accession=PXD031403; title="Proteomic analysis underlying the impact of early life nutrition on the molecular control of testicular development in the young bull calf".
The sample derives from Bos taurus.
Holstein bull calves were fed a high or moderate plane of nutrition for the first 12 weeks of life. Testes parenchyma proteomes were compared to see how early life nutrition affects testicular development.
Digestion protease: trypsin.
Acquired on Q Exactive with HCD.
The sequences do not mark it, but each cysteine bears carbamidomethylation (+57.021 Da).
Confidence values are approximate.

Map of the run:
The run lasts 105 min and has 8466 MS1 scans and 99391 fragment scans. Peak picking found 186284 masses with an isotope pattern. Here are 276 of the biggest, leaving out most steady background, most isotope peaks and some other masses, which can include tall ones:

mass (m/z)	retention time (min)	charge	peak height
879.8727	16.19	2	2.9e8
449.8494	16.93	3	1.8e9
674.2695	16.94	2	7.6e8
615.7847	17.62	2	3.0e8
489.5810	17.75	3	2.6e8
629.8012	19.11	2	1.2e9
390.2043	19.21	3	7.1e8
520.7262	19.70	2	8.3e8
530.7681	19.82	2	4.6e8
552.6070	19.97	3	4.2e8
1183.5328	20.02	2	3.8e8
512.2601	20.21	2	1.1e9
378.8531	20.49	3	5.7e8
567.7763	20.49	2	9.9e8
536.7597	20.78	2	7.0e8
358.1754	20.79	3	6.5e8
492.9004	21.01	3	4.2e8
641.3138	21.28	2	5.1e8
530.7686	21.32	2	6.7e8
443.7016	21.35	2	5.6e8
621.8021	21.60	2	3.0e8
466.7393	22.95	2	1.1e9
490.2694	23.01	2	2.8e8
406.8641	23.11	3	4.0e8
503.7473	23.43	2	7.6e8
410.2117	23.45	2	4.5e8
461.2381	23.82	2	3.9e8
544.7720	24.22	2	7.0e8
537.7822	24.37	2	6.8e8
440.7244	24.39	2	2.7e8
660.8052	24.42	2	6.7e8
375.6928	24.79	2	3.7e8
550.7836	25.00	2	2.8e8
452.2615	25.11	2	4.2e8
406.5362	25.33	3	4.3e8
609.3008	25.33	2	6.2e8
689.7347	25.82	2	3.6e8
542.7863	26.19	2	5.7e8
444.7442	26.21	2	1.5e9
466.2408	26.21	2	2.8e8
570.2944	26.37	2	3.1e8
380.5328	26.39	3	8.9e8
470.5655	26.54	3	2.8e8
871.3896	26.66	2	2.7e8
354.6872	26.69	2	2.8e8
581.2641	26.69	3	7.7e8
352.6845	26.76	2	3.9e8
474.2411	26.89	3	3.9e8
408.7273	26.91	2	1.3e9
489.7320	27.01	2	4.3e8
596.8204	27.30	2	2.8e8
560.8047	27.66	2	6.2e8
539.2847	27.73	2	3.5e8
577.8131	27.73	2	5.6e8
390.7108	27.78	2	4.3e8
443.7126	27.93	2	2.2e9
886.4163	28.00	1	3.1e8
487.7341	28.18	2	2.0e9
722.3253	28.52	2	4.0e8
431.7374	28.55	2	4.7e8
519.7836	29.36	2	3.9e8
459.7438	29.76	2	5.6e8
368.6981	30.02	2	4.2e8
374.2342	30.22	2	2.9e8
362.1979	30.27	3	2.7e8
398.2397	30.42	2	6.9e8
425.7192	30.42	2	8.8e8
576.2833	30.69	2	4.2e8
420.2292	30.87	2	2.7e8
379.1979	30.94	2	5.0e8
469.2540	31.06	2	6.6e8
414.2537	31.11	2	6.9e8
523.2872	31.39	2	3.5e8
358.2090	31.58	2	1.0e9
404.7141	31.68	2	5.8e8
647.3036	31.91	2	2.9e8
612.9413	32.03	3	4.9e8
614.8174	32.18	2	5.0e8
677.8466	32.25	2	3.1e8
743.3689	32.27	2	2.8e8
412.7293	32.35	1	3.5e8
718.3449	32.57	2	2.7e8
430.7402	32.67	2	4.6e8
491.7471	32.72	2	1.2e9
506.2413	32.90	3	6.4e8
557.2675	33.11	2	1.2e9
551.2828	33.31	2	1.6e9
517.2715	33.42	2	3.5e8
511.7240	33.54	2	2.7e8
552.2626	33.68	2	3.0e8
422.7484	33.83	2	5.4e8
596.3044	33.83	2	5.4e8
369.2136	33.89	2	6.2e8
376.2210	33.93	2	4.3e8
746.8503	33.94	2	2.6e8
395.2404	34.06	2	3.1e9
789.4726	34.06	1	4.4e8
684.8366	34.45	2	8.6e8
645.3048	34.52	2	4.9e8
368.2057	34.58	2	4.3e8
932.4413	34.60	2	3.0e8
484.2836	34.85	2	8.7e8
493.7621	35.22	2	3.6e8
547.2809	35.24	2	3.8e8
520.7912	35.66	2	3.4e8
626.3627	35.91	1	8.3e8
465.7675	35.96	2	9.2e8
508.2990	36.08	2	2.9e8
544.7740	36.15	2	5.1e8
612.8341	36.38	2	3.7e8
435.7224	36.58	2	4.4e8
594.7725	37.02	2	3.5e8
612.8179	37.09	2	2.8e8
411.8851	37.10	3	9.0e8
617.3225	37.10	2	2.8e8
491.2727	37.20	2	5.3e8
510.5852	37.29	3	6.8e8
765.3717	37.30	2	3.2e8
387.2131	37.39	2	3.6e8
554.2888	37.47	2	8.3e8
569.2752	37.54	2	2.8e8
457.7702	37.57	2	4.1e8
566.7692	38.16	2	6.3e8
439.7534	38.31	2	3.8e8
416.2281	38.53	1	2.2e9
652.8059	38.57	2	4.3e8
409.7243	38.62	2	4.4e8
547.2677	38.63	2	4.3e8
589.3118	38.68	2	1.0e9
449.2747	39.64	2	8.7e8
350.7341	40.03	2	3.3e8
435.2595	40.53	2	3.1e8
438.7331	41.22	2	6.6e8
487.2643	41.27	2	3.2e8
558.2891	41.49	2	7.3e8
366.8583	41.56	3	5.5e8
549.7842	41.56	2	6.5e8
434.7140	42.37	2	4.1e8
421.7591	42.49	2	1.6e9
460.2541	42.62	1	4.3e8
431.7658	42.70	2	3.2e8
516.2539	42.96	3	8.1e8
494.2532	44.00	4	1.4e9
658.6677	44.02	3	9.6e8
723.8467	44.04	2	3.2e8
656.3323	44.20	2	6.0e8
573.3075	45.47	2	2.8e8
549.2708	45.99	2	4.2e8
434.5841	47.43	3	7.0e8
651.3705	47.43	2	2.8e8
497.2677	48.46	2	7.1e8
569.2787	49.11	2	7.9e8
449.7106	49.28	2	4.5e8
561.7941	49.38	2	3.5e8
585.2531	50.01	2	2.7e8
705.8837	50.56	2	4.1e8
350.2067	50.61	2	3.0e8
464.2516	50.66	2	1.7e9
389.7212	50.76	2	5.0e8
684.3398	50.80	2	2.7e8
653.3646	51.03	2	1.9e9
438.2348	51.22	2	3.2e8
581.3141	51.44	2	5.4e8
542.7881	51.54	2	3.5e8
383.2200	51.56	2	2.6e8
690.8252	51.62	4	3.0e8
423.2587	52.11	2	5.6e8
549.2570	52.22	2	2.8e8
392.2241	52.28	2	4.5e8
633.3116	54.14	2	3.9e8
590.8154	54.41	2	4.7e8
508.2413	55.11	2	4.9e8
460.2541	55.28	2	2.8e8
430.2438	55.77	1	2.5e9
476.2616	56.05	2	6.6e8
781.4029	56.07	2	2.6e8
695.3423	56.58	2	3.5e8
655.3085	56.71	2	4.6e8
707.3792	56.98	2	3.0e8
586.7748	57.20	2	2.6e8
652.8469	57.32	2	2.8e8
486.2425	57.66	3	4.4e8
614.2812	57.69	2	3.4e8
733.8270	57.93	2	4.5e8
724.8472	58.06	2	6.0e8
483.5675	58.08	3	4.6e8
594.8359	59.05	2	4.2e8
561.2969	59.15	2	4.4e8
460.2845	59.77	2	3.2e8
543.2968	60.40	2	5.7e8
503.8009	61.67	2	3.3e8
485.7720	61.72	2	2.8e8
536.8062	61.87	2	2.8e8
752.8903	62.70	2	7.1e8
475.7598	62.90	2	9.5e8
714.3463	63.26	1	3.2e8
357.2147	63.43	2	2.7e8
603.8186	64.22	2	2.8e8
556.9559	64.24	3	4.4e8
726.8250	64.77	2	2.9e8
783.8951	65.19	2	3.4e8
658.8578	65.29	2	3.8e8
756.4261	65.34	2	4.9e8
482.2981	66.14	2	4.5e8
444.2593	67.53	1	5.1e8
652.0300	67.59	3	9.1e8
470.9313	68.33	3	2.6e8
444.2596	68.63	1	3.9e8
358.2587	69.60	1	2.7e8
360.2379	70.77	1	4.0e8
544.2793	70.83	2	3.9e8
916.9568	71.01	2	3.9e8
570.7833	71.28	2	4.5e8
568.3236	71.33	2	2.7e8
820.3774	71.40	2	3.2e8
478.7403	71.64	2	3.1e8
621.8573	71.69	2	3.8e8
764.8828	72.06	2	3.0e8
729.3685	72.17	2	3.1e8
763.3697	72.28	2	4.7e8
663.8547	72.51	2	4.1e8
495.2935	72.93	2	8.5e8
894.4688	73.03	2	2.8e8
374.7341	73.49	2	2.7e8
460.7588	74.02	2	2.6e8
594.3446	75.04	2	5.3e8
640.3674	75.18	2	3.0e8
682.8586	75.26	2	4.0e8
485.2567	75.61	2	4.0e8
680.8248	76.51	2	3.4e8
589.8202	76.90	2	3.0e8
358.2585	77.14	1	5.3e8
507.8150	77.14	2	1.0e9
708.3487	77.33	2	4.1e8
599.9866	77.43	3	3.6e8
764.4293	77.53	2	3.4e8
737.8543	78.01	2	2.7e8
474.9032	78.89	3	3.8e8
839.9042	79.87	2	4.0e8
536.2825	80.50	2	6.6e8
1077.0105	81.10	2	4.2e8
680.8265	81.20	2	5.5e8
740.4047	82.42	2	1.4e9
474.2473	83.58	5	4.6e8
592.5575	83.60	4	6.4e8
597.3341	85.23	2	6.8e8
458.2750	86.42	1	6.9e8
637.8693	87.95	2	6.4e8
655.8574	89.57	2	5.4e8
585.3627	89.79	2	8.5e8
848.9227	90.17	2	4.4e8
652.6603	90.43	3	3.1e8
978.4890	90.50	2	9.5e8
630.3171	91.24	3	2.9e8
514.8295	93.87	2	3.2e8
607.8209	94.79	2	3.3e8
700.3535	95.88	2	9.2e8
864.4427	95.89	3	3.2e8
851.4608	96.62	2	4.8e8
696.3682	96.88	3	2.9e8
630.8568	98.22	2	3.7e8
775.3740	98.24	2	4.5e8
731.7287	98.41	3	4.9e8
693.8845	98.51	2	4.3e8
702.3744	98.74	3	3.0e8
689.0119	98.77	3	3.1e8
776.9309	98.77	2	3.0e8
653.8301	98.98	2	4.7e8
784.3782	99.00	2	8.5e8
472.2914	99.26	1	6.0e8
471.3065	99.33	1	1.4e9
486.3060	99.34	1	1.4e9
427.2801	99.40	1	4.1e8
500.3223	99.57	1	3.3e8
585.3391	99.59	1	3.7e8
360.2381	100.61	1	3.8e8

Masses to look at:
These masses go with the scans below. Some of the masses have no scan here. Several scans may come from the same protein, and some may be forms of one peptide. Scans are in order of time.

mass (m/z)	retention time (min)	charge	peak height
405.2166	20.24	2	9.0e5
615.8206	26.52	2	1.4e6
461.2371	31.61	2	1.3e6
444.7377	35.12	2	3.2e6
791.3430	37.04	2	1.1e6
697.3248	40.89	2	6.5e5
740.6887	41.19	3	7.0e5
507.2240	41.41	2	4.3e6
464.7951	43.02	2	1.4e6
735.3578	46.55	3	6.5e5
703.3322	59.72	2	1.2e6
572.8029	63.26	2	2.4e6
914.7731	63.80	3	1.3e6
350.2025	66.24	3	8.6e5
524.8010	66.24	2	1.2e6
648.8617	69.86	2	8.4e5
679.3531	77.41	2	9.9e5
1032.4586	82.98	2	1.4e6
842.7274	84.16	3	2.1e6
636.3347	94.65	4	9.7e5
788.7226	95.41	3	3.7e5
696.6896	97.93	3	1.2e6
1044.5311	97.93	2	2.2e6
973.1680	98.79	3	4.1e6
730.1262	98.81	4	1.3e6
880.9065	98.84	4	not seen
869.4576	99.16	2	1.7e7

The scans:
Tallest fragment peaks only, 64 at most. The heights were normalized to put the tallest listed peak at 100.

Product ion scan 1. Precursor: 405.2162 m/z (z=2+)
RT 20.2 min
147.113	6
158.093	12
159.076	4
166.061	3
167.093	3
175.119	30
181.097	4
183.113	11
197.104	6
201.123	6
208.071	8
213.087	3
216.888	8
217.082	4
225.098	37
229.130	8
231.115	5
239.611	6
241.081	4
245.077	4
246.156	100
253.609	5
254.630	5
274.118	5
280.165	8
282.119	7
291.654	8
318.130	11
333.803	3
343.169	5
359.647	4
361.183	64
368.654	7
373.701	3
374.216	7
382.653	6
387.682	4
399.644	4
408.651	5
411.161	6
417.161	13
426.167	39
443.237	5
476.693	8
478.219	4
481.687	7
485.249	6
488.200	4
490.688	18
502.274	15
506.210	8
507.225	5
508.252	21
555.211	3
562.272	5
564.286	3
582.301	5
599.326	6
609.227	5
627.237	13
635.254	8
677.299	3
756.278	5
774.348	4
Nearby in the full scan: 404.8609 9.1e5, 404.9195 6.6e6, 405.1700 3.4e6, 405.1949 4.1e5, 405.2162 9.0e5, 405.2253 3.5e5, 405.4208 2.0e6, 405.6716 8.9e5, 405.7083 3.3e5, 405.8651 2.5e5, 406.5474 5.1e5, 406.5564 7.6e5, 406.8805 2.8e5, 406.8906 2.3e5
Fragment assignments: 175.119 y1, 246.156 y2, 374.216 y3, 502.274 y4, 599.326 y5, 158.093 y1-NH3, 229.130 y2-NH3, 485.249 y4-NH3, 582.301 y5-NH3, 291.654 y5-NH3 2+, 183.113 a2, 280.165 a3
Top hit: (ac)-APPQQAR
Certainty: secure, 99%
Source protein: MRN complex-interacting protein (MRNIP, Q3ZBG8)

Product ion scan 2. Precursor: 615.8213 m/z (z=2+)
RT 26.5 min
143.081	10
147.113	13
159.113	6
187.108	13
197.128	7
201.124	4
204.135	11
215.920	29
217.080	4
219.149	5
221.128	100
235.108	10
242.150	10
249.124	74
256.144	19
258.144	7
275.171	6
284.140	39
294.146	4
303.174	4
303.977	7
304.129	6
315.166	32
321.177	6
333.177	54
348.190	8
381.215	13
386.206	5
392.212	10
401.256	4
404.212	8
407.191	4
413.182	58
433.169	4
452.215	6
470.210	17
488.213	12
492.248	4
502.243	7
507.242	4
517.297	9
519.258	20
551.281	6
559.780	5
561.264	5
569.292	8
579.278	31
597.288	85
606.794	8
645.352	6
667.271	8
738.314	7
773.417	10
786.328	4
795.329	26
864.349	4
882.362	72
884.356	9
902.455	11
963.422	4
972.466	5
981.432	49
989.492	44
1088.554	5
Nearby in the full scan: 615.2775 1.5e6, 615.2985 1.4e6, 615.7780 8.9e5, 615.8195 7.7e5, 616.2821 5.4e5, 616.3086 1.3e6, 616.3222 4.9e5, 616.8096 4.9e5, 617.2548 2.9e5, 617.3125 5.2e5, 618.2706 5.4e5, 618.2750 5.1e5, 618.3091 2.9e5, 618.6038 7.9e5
Fragment assignments: 147.113 y1, 275.171 y2, 404.212 y3, 517.297 y4, 645.352 y5, 773.417 y6, 902.455 y7, 989.492 y8, 1088.554 y9, 143.081 b2, 242.150 b3, 258.144 y2-NH3, 386.206 y3-H2O, 972.466 y8-NH3
Top hit: AAVSEQQLEQK
Certainty: probable, 90%
Source protein: Nuclear receptor corepressor 1 (NCOR1, A0AAA9RZH3)

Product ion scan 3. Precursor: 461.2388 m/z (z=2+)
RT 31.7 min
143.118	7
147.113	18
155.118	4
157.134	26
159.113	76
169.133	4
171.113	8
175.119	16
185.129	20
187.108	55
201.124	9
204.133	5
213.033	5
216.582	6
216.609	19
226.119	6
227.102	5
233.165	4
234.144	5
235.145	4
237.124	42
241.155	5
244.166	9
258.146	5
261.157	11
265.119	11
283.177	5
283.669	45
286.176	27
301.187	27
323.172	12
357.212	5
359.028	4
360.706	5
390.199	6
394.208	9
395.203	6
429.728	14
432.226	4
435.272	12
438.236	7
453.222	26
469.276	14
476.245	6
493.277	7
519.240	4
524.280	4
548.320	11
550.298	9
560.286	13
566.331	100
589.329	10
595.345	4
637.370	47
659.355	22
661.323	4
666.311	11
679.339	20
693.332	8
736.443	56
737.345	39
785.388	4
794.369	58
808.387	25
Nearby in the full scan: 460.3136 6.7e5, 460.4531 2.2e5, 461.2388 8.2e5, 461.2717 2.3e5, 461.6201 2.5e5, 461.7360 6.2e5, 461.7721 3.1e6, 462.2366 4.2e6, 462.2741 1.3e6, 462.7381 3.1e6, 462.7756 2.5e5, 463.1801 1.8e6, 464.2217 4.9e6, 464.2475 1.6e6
Fragment assignments: 147.113 y1, 261.157 y2, 666.311 y5, 737.345 y6, 808.387 y7, 185.129 b2, 661.323 b6, 157.134 a2
Top hit: LAAEEFNK
Certainty: probable, 90%
Source protein: aldehyde oxidase (AOX4, E1BL62)
Likely co-fragmented peptide: SVVAPPGAPK, charge 2, m/z 461.77; its peaks: 187.108 b2, 244.166 y2, 286.176 b3, 357.212 b4, 469.276 y5, 566.331 y6, 637.370 y7

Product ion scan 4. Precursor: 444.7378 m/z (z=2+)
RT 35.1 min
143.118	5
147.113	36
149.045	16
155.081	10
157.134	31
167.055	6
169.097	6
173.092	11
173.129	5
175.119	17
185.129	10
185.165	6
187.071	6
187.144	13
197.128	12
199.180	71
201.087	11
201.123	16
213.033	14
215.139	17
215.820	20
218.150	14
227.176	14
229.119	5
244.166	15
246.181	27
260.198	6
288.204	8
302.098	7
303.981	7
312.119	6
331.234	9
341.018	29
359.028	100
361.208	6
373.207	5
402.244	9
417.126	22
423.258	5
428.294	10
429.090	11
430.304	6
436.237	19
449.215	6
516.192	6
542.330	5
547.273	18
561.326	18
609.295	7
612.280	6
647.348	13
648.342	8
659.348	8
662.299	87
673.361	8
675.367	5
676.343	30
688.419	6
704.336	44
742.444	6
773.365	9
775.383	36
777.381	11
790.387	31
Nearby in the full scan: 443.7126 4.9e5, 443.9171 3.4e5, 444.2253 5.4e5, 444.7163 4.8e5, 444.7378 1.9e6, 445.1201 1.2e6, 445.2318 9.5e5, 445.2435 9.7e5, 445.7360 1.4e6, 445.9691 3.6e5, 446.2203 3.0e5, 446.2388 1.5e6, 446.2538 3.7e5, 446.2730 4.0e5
Fragment assignments: 147.113 y1, 246.181 y2, 361.208 y3, 547.273 y5, 662.299 y6, 775.383 y7, 227.176 b2, 199.180 a2, 302.098 internal DAD, 417.126 internal DADD
Top hit: LLDADDVK
Certainty: secure, 99%
Source protein: Anion exchange protein (SLC4A1, Q9XSW5)

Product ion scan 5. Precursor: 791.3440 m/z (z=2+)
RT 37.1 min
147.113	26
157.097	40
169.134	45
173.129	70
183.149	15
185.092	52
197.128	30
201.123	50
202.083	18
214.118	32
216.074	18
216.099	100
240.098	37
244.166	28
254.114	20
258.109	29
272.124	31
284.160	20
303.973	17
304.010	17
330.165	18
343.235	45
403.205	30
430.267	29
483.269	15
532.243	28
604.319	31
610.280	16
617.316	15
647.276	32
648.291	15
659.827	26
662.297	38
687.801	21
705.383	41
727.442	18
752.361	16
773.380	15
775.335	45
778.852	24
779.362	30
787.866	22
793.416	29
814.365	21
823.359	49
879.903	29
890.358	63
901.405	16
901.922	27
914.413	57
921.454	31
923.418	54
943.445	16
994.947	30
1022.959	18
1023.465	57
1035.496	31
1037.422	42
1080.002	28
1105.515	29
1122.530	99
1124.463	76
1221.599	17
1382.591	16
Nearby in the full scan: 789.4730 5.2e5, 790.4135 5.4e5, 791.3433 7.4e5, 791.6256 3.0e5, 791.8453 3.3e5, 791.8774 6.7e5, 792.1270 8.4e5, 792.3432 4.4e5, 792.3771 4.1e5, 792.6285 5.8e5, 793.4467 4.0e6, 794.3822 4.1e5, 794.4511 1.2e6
Fragment assignments: 403.205 y4, 532.243 y5, 647.276 y6, 775.335 y7, 890.358 y8, 1037.422 y9, 1124.463 y10, 201.123 b2, 330.165 b3, 173.129 a2
Top hit: SIEQSFDQDEGGNR
Certainty: secure, 99%
Source protein: Syntaxin 2 (STX2, F1MNQ8)

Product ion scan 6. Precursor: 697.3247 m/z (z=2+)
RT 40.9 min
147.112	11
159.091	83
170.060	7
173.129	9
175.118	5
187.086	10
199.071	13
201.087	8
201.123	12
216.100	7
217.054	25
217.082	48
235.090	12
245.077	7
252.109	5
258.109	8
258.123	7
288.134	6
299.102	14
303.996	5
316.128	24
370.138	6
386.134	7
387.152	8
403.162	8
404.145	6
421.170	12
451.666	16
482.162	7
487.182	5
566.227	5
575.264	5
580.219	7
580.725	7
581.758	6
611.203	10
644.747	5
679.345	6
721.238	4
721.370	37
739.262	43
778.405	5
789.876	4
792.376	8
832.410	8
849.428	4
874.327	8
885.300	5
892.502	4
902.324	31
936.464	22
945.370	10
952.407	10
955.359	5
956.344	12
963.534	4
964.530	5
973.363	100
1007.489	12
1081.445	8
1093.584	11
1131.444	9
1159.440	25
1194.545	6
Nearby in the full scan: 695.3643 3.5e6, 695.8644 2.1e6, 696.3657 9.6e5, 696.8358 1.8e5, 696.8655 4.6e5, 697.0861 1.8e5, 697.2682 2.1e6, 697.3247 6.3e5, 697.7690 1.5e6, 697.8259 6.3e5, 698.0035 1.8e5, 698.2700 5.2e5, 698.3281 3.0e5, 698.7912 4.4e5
Fragment assignments: 147.112 y1, 721.370 y6, 849.428 y7, 936.464 y8, 1007.489 y9, 258.109 b3, 387.152 b4, 832.410 y7-NH3, 1131.444 b11-NH3
Top hit: AADEASQPFCAVK
Certainty: probable, 90%
Source protein: Protein kinase C delta type (PRKCD, A0A3Q1MRR6)

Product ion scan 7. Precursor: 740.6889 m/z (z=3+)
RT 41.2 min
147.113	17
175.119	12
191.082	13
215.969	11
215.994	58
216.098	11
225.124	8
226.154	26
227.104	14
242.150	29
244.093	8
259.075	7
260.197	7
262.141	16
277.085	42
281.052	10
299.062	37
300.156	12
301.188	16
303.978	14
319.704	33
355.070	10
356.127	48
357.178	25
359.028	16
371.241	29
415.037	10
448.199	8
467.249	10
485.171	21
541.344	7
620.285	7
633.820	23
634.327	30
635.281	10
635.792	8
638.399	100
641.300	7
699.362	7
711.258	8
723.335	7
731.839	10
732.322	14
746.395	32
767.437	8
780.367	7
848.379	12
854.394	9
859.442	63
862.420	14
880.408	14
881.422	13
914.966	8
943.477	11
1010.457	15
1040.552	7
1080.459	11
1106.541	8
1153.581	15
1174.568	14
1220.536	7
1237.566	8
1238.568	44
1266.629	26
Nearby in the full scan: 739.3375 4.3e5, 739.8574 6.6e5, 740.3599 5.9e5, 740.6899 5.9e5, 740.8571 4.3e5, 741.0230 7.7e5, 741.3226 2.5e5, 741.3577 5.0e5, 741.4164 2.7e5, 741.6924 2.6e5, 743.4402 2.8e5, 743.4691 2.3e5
Fragment assignments: 175.119 y1, 371.241 y3, 541.344 y5, 638.399 y6, 319.704 y6 2+, 767.437 y7, 1266.629 y12, 633.820 y12 2+, 746.395 y14 2+, 859.442 y16 2+, 227.104 b2, 914.966 y17-H2O 2+, 356.127 b3-H2O, 485.171 b4-H2O, 634.327 y12 2+ M+1
Top hit: EPM(ox)EPEPKPEGSEEPAVPVR
Certainty: secure, 99%
Source protein: Anion exchange protein (SLC4A1, Q9XSW5)

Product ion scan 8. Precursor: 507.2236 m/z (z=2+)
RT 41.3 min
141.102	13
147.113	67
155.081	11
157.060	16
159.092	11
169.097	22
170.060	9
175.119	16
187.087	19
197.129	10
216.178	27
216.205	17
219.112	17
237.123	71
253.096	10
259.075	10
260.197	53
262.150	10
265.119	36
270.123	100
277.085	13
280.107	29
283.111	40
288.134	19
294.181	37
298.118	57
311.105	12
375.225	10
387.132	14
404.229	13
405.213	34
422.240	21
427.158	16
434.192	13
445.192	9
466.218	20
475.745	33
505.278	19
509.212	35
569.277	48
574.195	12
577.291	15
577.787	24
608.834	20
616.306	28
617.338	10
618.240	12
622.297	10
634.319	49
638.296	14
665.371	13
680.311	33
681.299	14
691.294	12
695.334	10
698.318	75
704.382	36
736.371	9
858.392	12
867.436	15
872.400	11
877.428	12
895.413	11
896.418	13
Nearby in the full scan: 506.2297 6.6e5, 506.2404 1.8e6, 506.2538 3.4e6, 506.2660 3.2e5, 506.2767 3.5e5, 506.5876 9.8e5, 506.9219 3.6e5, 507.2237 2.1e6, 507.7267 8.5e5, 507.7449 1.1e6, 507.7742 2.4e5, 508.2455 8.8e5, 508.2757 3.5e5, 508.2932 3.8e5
Fragment assignments: 147.113 y1, 294.181 y2, 422.240 y3, 569.277 y4, 698.318 y5, 404.229 y3-H2O, 405.213 y3-NH3, 505.278 y4-CH4SO, 634.319 y5-CH4SO, 680.311 y5-H2O, 434.192 y6-NH3 2+, 298.118 b2-H2O, 427.158 b3-H2O, 574.195 b4-H2O, 288.134 a2, 159.092 Imm-W
Top hit: EWEM(ox)QFK
Certainty: secure, 99%
Source protein: Membrane-associated progesterone receptor component 1 (PGRMC2, F6QJJ8)

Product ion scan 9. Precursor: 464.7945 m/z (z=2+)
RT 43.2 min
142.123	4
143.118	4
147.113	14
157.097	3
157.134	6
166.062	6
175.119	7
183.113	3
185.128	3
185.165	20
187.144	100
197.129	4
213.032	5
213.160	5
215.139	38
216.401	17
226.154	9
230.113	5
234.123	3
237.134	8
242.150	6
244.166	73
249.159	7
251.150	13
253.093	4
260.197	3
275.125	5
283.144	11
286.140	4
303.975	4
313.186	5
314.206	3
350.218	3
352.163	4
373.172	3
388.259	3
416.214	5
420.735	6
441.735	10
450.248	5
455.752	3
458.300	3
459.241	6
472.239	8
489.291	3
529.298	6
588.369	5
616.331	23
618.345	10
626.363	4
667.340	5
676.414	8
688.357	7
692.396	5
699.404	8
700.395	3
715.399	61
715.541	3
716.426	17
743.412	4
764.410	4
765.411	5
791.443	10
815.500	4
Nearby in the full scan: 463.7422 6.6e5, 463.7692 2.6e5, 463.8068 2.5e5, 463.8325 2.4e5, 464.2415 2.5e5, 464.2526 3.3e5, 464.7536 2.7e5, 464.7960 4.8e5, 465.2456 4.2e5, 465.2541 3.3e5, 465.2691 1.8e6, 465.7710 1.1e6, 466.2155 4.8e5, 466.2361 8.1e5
Fragment assignments: 147.113 y1, 260.197 y2, 588.369 y5, 716.426 y6, 815.500 y7, 213.160 b2, 699.404 y6-NH3, 185.165 a2
Top hit: LVQSQLLK
Certainty: probable, 90%
Source protein: Nucleolar protein 11 (NOL11, Q3MHH2)
Likely co-fragmented peptide: TIVSIGDPK, charge 2, m/z 465.27; its peaks: 215.139 b2, 244.166 y2, 314.206 b3, 416.214 y4, 529.298 y5, 616.331 y6, 715.399 y7

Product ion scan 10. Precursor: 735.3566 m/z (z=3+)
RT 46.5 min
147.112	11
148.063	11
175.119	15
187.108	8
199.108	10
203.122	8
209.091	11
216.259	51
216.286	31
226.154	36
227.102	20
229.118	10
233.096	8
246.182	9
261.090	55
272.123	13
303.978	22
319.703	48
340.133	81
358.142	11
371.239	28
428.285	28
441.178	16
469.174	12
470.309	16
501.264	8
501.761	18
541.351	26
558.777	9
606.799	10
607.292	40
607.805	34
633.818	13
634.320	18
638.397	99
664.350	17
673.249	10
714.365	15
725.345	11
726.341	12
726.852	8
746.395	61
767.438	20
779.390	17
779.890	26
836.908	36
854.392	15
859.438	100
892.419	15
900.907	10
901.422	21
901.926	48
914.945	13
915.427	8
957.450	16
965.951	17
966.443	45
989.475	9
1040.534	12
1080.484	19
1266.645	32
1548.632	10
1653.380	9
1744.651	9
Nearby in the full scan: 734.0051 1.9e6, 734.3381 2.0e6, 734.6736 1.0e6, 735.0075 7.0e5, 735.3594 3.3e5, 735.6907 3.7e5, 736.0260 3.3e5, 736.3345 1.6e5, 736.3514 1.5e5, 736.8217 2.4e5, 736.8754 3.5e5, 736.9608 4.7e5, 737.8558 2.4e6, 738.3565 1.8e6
Compared with scan 7, the neutral mass is about 16.00 Da lighter. The peaks in common include scan 7's y3, y5, y6, y6 2+, y7, y12 2+, y14 2+ and y16 2+.
Fragment assignments: 175.119 y1, 371.239 y3, 470.309 y4, 541.351 y5, 638.397 y6, 319.703 y6 2+, 767.438 y7, 1040.534 y10, 633.818 y12 2+, 746.395 y14 2+, 859.438 y16 2+, 989.475 y18 2+, 227.102 b2, 358.142 b3, 209.091 b2-H2O, 340.133 b3-H2O, 469.174 b4-H2O, 199.108 a2, 226.154 internal PK, 233.096 internal ME-CO, 261.090 internal ME, 634.320 y12 2+ M+1
Top hit: EPMEPEPKPEGSEEPAVPVR
Certainty: secure, 99%
Source protein: Anion exchange protein (SLC4A1, Q9XSW5)

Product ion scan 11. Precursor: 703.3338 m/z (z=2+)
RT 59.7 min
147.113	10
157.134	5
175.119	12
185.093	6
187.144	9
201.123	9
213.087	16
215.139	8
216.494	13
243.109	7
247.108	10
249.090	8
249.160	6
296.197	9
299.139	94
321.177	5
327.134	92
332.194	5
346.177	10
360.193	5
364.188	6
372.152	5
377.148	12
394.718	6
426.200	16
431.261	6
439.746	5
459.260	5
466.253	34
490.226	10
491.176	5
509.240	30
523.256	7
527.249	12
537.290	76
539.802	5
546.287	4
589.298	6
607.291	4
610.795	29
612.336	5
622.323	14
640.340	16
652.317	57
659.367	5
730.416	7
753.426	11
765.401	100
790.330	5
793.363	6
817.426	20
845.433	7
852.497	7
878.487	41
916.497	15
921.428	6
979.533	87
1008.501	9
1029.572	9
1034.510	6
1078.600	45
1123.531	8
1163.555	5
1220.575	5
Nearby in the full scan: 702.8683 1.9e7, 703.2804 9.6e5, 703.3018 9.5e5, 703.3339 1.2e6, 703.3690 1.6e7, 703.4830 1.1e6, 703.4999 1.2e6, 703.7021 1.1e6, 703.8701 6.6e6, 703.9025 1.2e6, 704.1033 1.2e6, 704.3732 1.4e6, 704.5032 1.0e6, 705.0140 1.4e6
Fragment assignments: 175.119 y1, 607.291 y5, 793.363 y6, 921.428 y7, 1034.510 y8, 1163.555 y9, 243.109 b2, 372.152 b3, 509.240 y8-NH3 2+
Top hit: NQEIQWMETAR
Certainty: probable, 90%
Source protein: Anion exchange protein (SLC4A1, Q9XSW5)
Likely co-fragmented peptide: LAPDYDALDVANK, charge 2, m/z 702.85; its peaks: 147.113 y1, 332.194 y3, 431.261 y4, 546.287 y5, 730.416 y7, 845.433 y8, 1008.501 y9, 1123.531 y10, 1220.575 y11

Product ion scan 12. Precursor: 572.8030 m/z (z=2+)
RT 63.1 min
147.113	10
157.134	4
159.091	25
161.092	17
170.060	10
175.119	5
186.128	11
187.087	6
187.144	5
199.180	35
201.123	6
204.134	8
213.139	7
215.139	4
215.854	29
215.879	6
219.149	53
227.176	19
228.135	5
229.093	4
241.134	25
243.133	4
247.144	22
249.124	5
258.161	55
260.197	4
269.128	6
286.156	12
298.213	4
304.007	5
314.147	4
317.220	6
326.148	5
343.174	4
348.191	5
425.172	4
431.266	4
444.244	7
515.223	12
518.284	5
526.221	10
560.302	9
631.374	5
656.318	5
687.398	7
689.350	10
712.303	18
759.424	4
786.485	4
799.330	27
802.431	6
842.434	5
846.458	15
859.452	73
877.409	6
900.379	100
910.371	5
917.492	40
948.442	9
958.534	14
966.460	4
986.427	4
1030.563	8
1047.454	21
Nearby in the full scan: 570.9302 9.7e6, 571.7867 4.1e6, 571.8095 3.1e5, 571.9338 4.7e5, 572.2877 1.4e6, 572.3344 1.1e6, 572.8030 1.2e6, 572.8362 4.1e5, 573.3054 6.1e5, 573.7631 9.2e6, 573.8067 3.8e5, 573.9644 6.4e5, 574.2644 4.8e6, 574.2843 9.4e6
Fragment assignments: 147.113 y1, 204.134 y2, 317.220 y3, 431.266 y4, 560.302 y5, 689.350 y6, 802.431 y7, 859.452 y8, 958.534 y9, 286.156 b2, 343.174 b3, 842.434 y8-NH3, 258.161 a2, 159.091 Imm-W
Top hit: WVGLEENLGK
Certainty: secure, 99%
Source protein: Anion exchange protein (SLC4A1, Q9XSW5)

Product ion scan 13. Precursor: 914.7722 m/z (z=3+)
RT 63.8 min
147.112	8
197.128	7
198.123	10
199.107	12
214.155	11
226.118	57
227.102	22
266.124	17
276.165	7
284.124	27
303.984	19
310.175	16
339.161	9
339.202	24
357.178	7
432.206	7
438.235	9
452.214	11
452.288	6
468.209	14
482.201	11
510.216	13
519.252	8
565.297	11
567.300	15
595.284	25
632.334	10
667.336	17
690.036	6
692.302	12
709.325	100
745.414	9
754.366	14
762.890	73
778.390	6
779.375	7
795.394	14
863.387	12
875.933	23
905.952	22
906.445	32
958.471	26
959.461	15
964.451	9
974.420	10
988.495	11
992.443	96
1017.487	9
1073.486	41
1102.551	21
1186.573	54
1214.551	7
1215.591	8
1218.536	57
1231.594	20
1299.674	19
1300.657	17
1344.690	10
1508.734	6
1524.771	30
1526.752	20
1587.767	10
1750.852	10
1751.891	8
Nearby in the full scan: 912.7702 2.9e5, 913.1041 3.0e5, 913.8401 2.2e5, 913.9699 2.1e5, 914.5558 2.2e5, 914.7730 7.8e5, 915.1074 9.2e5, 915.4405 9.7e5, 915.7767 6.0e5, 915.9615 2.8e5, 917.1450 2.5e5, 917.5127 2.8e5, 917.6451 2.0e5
Fragment assignments: 147.112 y1, 310.175 y2, 438.235 y3, 667.336 y5, 795.394 y6, 958.471 y7, 1073.486 y8, 1186.573 y9, 1299.674 y10, 1524.771 y12, 762.890 y12 2+, 1750.852 y14, 875.933 y14 2+, 1017.487 y17 2+, 266.124 b2, 482.201 b4, 595.284 b5, 709.325 b6, 863.387 b8, 432.206 b8 2+, 992.443 b9, 1218.536 b11, 754.366 y12-NH3 2+, 692.302 b6-NH3, 974.420 b9-H2O, 964.451 a9, 198.123 internal PQ-CO, 199.107 internal EP-CO, 226.118 internal PQ, 227.102 internal EP, 284.124 internal PGE, 339.202 internal PQI, 357.178 internal EIN, 452.214 internal PEPQ, 452.288 internal PQIL, 510.216 internal PGEPE, 565.297 internal PEPQI
Top hit: HQSEINPGEPEPQILDYQTQQYK
Certainty: secure, 99%
Source protein: Peroxisomal acyl-coenzyme A oxidase 1 (ACOX1, Q3SZP5)

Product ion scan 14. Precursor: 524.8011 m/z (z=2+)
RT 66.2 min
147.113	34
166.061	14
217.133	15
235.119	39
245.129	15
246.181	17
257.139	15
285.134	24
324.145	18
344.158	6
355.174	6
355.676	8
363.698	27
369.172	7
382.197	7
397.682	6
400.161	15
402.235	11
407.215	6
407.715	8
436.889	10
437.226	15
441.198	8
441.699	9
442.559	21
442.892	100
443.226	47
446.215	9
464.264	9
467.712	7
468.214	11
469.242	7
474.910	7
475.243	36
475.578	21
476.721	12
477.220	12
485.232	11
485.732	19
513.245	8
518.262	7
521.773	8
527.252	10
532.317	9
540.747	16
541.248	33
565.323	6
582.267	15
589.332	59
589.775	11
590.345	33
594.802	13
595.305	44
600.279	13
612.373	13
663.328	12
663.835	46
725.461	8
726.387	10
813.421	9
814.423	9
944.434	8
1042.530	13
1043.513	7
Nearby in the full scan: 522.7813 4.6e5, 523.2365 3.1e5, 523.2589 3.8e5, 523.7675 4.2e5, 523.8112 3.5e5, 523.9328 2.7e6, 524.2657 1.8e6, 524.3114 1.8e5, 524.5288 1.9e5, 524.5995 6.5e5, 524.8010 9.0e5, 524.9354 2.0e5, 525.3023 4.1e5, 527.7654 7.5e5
Fragment assignments: 147.113 y1, 402.235 y4, 612.373 y6, 725.461 y7, 324.145 b2, 437.226 b3
Top hit: WHIPIPSAK
Certainty: probable, 90%
Source protein: Transmembrane protein 87A (TMEM87A, A0AAA9TJA9)

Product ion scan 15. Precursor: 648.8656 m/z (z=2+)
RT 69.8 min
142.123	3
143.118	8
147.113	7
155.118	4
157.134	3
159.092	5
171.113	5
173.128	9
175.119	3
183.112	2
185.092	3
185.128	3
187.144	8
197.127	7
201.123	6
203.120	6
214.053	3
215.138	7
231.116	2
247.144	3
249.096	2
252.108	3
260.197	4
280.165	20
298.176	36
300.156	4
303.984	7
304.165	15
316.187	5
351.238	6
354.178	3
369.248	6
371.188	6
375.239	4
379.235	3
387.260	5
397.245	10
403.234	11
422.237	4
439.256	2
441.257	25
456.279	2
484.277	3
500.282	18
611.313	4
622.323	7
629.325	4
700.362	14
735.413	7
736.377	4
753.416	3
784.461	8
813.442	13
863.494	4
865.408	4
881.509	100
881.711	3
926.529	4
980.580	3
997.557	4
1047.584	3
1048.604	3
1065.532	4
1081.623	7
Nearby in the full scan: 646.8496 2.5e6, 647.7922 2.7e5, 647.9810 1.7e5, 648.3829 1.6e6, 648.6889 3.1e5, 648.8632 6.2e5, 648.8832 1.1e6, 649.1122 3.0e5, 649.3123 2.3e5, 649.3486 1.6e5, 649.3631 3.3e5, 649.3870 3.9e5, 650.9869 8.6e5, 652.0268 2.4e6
Fragment assignments: 147.113 y1, 403.234 y3, 500.282 y4, 629.325 y5, 700.362 y6, 813.442 y7, 926.529 y8, 997.557 y9, 171.113 b2, 300.156 b3, 484.277 b5, 611.313 y5-H2O, 143.118 a2, 456.279 a5, 354.178 internal PQQ, 369.248 internal ALLA
Top hit: GLEALLAEPQQK
Certainty: probable, 90%
Source protein: Nucleolar protein 11 (NOL11, Q3MHH2)
Likely co-fragmented peptide: LTTVPPNIAELK, charge 2, m/z 648.38; its peaks: 215.138 b2, 260.197 y2, 316.187 b3, 881.509 y8, 980.580 y9, 1081.623 y10

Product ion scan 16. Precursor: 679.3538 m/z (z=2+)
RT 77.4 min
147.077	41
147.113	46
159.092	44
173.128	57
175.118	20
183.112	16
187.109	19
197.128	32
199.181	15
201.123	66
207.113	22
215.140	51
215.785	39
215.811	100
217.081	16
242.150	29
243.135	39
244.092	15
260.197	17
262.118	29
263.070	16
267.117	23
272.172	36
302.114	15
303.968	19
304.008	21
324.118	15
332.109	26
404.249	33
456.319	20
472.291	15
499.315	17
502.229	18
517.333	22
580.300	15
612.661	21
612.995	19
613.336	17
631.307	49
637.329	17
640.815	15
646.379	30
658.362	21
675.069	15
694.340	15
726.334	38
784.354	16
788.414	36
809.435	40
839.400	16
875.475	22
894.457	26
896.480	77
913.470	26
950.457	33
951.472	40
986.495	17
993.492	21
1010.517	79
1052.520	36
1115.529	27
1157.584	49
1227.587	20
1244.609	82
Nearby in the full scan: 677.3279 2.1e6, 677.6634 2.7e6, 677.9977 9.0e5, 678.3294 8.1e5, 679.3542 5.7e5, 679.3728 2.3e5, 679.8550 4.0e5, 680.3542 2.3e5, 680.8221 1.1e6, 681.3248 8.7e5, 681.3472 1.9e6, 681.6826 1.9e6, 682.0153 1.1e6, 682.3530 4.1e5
Fragment assignments: 147.113 y1, 260.197 y2, 404.249 y4, 517.333 y5, 646.379 y6, 809.435 y7, 896.480 y8, 1010.517 y9, 1157.584 y10, 1244.609 y11, 201.123 b2, 993.492 y9-NH3, 1227.587 y11-NH3, 183.112 b2-H2O, 173.128 a2
Top hit: ISFNSYELGSLK
Certainty: secure, 99%
Source protein: Protein kinase C delta type (PRKCD, A0A3Q1MRR6)

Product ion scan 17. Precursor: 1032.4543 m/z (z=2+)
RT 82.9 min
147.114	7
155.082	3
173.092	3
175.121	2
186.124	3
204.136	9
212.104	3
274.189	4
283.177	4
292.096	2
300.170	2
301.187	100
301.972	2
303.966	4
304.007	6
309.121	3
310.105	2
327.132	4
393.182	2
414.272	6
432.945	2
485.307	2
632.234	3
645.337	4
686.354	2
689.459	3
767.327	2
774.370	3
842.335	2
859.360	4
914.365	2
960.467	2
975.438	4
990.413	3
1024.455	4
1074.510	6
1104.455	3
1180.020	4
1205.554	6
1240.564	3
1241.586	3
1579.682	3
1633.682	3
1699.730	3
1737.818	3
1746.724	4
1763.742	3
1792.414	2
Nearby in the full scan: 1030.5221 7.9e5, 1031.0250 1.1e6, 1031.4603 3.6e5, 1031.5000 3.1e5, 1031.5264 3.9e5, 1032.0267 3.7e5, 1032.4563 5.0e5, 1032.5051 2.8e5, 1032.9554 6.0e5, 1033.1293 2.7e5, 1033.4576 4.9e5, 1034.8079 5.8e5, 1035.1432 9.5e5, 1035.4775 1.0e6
Fragment assignments: 147.114 y1, 204.136 y2, 301.187 y3, 414.272 y4, 485.307 y5, 645.337 y6, 774.370 y7, 960.467 y8, 1074.510 y9, 1205.554 y10, 1579.682 y13, 1737.818 y15, 975.438 y17 2+, 212.104 b2, 327.132 b3, 632.234 b6, 859.360 b8, 990.413 b9, 1104.455 b10, 1763.742 b15, 186.124 y2-H2O, 283.177 y3-H2O, 309.121 b3-H2O, 310.105 b3-NH3, 842.335 b8-NH3, 1699.730 b15-CH4SO, 1746.724 b15-NH3, 155.082 internal PG
Top hit: NPDGTM(ox)NLMNWECAIPGK
Certainty: secure, 99%
Source protein: Ubiquitin conjugating enzyme E2 I (UBE2I, A0AAA9T6Q2)

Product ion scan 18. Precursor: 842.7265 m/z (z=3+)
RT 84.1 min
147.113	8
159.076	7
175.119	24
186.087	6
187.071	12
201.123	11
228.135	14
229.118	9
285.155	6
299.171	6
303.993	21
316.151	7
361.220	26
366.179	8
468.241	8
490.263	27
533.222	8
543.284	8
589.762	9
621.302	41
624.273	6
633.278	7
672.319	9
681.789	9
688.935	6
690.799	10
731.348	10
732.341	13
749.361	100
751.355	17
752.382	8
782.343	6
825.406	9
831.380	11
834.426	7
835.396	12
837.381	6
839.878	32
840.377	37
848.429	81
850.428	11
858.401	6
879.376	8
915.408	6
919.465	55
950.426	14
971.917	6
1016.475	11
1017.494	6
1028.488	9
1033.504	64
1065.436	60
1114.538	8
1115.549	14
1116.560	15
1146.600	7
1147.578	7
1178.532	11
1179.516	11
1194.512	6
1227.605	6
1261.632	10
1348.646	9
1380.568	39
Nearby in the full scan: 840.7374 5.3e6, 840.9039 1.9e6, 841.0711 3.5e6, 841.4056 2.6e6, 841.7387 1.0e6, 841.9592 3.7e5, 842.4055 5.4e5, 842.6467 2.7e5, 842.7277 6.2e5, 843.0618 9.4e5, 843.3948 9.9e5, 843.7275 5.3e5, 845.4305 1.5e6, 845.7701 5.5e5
Fragment assignments: 175.119 y1, 361.220 y3, 490.263 y4, 621.302 y5, 749.361 y6, 848.429 y7, 919.465 y8, 1033.504 y9, 1146.600 y10, 1261.632 y11, 1348.646 y12, 187.071 b2, 543.284 b5, 672.319 b6, 835.396 b7, 950.426 b8, 1065.436 b9, 533.222 b9 2+, 1178.532 b10, 589.762 b10 2+, 633.278 b11 2+, 1380.568 b12, 690.799 b12 2+, 839.878 b15 2+, 731.348 y6-H2O, 732.341 y6-NH3, 366.179 y6-H2O 2+, 1016.475 y9-NH3, 837.381 y15-H2O 2+, 624.273 b11-H2O 2+, 681.789 b12-H2O 2+, 159.076 a2, 186.087 internal NA, 201.123 internal LS, 228.135 internal LN, 229.118 internal DL, 285.155 internal NAV, 299.171 internal LNA, 316.151 internal DLS, 840.377 b15 2+ M+1
Top hit: DALKDEYDDLSDLNAVQMESVR
Certainty: secure, 99%
Source protein: Membrane-associated progesterone receptor component 1 (PGRMC2, F6QJJ8)

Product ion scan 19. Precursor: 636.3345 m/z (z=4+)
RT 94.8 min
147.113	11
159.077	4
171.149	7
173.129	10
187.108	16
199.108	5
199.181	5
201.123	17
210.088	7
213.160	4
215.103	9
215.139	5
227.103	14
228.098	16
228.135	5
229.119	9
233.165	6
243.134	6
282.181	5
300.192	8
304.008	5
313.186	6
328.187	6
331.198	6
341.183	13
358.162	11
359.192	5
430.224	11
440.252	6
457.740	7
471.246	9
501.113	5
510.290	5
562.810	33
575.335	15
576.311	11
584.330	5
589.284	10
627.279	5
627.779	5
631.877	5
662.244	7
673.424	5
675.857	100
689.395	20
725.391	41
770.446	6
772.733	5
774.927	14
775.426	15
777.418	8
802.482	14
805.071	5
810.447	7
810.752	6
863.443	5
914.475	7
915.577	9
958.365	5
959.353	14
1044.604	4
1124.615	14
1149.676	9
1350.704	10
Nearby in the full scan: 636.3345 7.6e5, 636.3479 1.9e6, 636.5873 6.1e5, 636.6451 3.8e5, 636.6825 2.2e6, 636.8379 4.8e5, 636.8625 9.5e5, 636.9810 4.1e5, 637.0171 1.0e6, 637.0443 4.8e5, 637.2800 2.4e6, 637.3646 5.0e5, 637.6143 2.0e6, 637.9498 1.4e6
Fragment assignments: 147.113 y1, 673.424 y7, 575.335 y11 2+, 631.877 y12 2+, 228.135 b2, 300.192 y3-NH3
Top hit: INEDIGHGDLSELPELHALTAGLK
Certainty: uncertain, 60%
Source protein: Peroxisomal acyl-coenzyme A oxidase 1 (ACOX1, Q3SZP5), if the peptide is right
Likely co-fragmented peptide: DLELLIQTATR, charge 2, m/z 636.86; its peaks: 229.119 b2, 358.162 b3, 471.246 b4, 576.311 y5, 584.330 b5, 689.395 y6, 802.482 y7, 1044.604 y9

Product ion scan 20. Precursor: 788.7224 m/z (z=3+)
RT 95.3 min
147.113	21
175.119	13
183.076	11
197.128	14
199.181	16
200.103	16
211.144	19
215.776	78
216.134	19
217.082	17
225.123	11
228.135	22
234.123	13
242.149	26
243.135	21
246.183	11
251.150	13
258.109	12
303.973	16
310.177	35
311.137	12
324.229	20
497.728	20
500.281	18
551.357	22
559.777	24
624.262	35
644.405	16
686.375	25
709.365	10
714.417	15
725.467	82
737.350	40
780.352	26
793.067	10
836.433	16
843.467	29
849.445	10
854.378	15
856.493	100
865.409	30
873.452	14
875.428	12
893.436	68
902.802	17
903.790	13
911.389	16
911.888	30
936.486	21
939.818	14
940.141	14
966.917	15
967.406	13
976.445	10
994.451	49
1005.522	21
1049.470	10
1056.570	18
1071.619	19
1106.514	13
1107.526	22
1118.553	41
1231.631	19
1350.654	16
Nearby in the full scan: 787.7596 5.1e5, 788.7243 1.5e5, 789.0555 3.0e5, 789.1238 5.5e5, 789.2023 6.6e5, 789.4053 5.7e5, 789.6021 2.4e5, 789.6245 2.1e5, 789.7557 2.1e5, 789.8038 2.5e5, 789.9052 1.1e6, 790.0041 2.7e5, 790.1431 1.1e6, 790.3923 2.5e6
Fragment assignments: 175.119 y1, 500.281 y4, 875.428 b15 2+, 836.433 y15-H2O 2+
Top hit: HQDFFGLFHHVVLGDDPEVR
Certainty: uncertain, 60%
Source protein: Pseudouridine 5'-phosphatase (PUDP, A0AAA9S7Z9), if the peptide is right

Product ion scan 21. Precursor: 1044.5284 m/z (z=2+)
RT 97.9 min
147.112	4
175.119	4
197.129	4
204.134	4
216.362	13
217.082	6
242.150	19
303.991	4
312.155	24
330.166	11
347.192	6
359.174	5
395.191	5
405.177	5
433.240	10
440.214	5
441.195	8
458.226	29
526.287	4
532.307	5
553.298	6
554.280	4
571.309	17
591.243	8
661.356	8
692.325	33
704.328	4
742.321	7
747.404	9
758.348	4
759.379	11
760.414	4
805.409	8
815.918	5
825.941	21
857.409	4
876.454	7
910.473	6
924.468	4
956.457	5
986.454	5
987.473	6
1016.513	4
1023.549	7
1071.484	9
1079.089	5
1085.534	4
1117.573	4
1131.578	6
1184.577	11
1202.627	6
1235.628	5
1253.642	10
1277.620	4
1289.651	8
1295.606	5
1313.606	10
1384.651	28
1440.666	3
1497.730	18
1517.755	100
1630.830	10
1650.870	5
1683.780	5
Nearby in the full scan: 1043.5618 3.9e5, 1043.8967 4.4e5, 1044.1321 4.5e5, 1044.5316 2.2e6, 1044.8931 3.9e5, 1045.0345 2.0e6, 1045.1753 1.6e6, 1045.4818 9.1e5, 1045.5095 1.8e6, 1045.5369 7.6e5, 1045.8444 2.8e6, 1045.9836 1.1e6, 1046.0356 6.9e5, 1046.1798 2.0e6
Fragment assignments: 147.112 y1, 433.240 y4, 532.307 y5, 661.356 y6, 760.414 y7, 1131.578 y10, 1202.627 y11, 1289.651 y12, 1517.755 y14, 759.379 y14 2+, 1630.830 y15, 815.918 y15 2+, 217.082 b2, 330.166 b3, 458.226 b4, 571.309 b5, 312.155 b3-H2O, 440.214 b4-H2O, 441.195 b4-NH3, 553.298 b5-H2O, 554.280 b5-NH3, 242.150 internal LQ
Top hit: DTLQLPMSAEELVEVSQAK
Certainty: secure, 99%
Source protein: Pseudouridine 5'-phosphatase (PUDP, A0AAA9S7Z9)

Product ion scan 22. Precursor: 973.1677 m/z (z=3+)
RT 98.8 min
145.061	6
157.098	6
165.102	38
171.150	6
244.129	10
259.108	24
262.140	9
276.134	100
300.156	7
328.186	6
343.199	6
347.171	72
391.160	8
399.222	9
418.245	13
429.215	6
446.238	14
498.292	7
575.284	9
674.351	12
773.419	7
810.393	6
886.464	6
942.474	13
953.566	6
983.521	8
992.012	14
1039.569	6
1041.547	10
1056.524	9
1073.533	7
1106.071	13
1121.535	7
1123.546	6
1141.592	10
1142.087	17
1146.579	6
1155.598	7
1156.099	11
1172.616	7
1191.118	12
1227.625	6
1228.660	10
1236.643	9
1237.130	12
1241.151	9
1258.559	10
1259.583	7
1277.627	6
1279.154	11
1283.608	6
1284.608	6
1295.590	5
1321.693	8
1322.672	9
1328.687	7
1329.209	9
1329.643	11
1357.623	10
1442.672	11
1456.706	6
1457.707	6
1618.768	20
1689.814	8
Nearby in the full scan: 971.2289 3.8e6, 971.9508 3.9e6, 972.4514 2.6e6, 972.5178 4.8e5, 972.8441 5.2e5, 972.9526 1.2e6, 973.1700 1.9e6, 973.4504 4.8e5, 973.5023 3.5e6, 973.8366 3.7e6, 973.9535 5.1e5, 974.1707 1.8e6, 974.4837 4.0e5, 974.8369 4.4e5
Fragment assignments: 262.140 y3, 1283.608 y12, 1618.768 y15, 1689.814 y16, 1236.643 y23 2+, 1321.693 y25 2+, 276.134 b2, 347.171 b3, 446.238 b4, 575.284 b5, 674.351 b6, 773.419 b7, 1279.154 b23 2+, 1328.687 b24 2+, 145.061 y2-H2O, 244.129 y3-H2O, 343.199 y4-H2O, 1227.625 y23-H2O 2+, 259.108 b2-NH3, 429.215 b4-NH3, 1041.547 b19-NH3 2+, 418.245 a4, 157.098 internal VG, 300.156 internal AVE, 328.186 internal VEV, 399.222 internal AVEV, 1284.608 y12 M+1
Top hit: FQAVEVVLTQLAPHTPHETWSGQVVGS
Certainty: probable, 90%
Source protein: Cold shock domain containing C2 (CSDC2, A0AAA9TZN6)

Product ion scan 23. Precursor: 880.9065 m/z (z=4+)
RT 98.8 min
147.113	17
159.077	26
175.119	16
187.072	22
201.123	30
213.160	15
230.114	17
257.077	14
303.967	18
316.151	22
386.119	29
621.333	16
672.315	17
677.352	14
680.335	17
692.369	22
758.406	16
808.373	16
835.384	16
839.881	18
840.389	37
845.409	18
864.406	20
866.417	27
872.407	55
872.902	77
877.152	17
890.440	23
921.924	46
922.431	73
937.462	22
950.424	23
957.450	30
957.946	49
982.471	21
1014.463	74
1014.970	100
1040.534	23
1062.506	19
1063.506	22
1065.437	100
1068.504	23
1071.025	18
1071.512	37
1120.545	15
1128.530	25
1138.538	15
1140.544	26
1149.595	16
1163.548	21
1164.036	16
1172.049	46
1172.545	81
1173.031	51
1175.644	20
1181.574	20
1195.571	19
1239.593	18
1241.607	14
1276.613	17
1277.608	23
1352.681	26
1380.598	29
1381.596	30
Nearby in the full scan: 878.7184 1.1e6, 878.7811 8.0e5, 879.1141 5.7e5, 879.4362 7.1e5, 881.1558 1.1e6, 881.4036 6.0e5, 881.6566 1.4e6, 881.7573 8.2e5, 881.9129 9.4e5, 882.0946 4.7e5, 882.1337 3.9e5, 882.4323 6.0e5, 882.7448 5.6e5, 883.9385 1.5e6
Against scan 18, this peptide measures about 994.44 Da heavier. Recurring here: that scan's b2, b6, b7, b8, b9, b12 and b15 2+.
Fragment assignments: 147.113 y1, 808.373 y12 2+, 872.407 y13 2+, 921.924 y14 2+, 957.450 y15 2+, 1014.463 y16 2+, 1071.025 y17 2+, 1128.530 y18 2+, 1172.049 y19 2+, 187.072 b2, 672.315 b6, 835.384 b7, 950.424 b8, 1065.437 b9, 1380.598 b12, 839.881 b15 2+, 982.471 y16-CH4SO 2+, 1062.506 y17-NH3 2+, 1163.548 y19-NH3 2+, 1277.608 y21-NH3 2+, 159.077 a2, 316.151 internal DLS, 872.902 y13 2+ M+1, 922.431 y14 2+ M+1, 957.946 y15 2+ M+1, 1014.970 y16 2+ M+1, 1172.545 y19 2+ M+1, 1381.596 b12 M+1
Top hit: DALKDEYDDLSDLNAVQMESVREWEM(ox)QFK
Certainty: uncertain, 55%
Other possibilities: DALKDEYDDLSDLNAVQM(ox)ESVREWEMQFK [uncertain, 40%]
Positional isomers that this scan does not fully resolve.
Source protein: Membrane-associated progesterone receptor component 1 (PGRMC2, F6QJJ8)

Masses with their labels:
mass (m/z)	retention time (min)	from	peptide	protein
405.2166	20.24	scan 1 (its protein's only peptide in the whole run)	(ac)-APPQQAR	MRNIP (rests on one peptide)
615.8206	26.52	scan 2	AAVSEQQLEQK	NCOR1
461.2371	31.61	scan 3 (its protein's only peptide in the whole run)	LAAEEFNK	AOX4 (rests on one peptide)
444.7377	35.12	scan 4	LLDADDVK	SLC4A1
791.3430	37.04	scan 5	SIEQSFDQDEGGNR	STX2
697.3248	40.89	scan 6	AADEASQPFCAVK	PRKCD
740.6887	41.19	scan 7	EPM(ox)EPEPKPEGSEEPAVPVR	SLC4A1
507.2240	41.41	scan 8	EWEM(ox)QFK	PGRMC2
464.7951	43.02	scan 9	LVQSQLLK	NOL11
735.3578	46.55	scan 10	EPMEPEPKPEGSEEPAVPVR	SLC4A1
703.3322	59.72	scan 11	NQEIQWMETAR	SLC4A1
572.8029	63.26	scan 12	WVGLEENLGK	SLC4A1
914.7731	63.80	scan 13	HQSEINPGEPEPQILDYQTQQYK	ACOX1
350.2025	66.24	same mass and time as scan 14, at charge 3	WHIPIPSAK	TMEM87A
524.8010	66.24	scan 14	WHIPIPSAK	TMEM87A
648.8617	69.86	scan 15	GLEALLAEPQQK	NOL11
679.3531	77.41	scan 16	ISFNSYELGSLK	PRKCD
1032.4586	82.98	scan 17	NPDGTM(ox)NLMNWECAIPGK	UBE2I
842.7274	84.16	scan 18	DALKDEYDDLSDLNAVQMESVR	PGRMC2
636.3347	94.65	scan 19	INEDIGHGDLSELPELHALTAGLK (uncertain)	ACOX1, if the peptide is right
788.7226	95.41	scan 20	HQDFFGLFHHVVLGDDPEVR (uncertain)	PUDP, if the peptide is right
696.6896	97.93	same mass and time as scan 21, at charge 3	DTLQLPMSAEELVEVSQAK	PUDP
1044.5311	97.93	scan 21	DTLQLPMSAEELVEVSQAK	PUDP
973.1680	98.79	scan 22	FQAVEVVLTQLAPHTPHETWSGQVVGS	CSDC2
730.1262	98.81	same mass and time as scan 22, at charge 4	FQAVEVVLTQLAPHTPHETWSGQVVGS	CSDC2
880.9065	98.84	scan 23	DALKDEYDDLSDLNAVQMESVREWEM(ox)QFK (site uncertain)	PGRMC2
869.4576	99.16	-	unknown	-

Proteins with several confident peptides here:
- Scans 4, 7, 10, 11 and 12: 4 peptides of Anion exchange protein (SLC4A1, Q9XSW5). These scans cover residues 80-100, 258-277 and 904-911 of its 930 residues.
- Scans 6 and 16: 2 peptides of Protein kinase C delta type (PRKCD, A0A3Q1MRR6). These scans cover residues 7-31 of its 687 residues.
- Scans 8, 18 and 23: 3 peptides of Membrane-associated progesterone receptor component 1 (PGRMC2, F6QJJ8). These scans cover residues 187-215 of its 247 residues.
- Scans 9 and 15: 2 peptides of Nucleolar protein 11 (NOL11, Q3MHH2). These scans cover residues 131-142 and 245-252 of its 718 residues.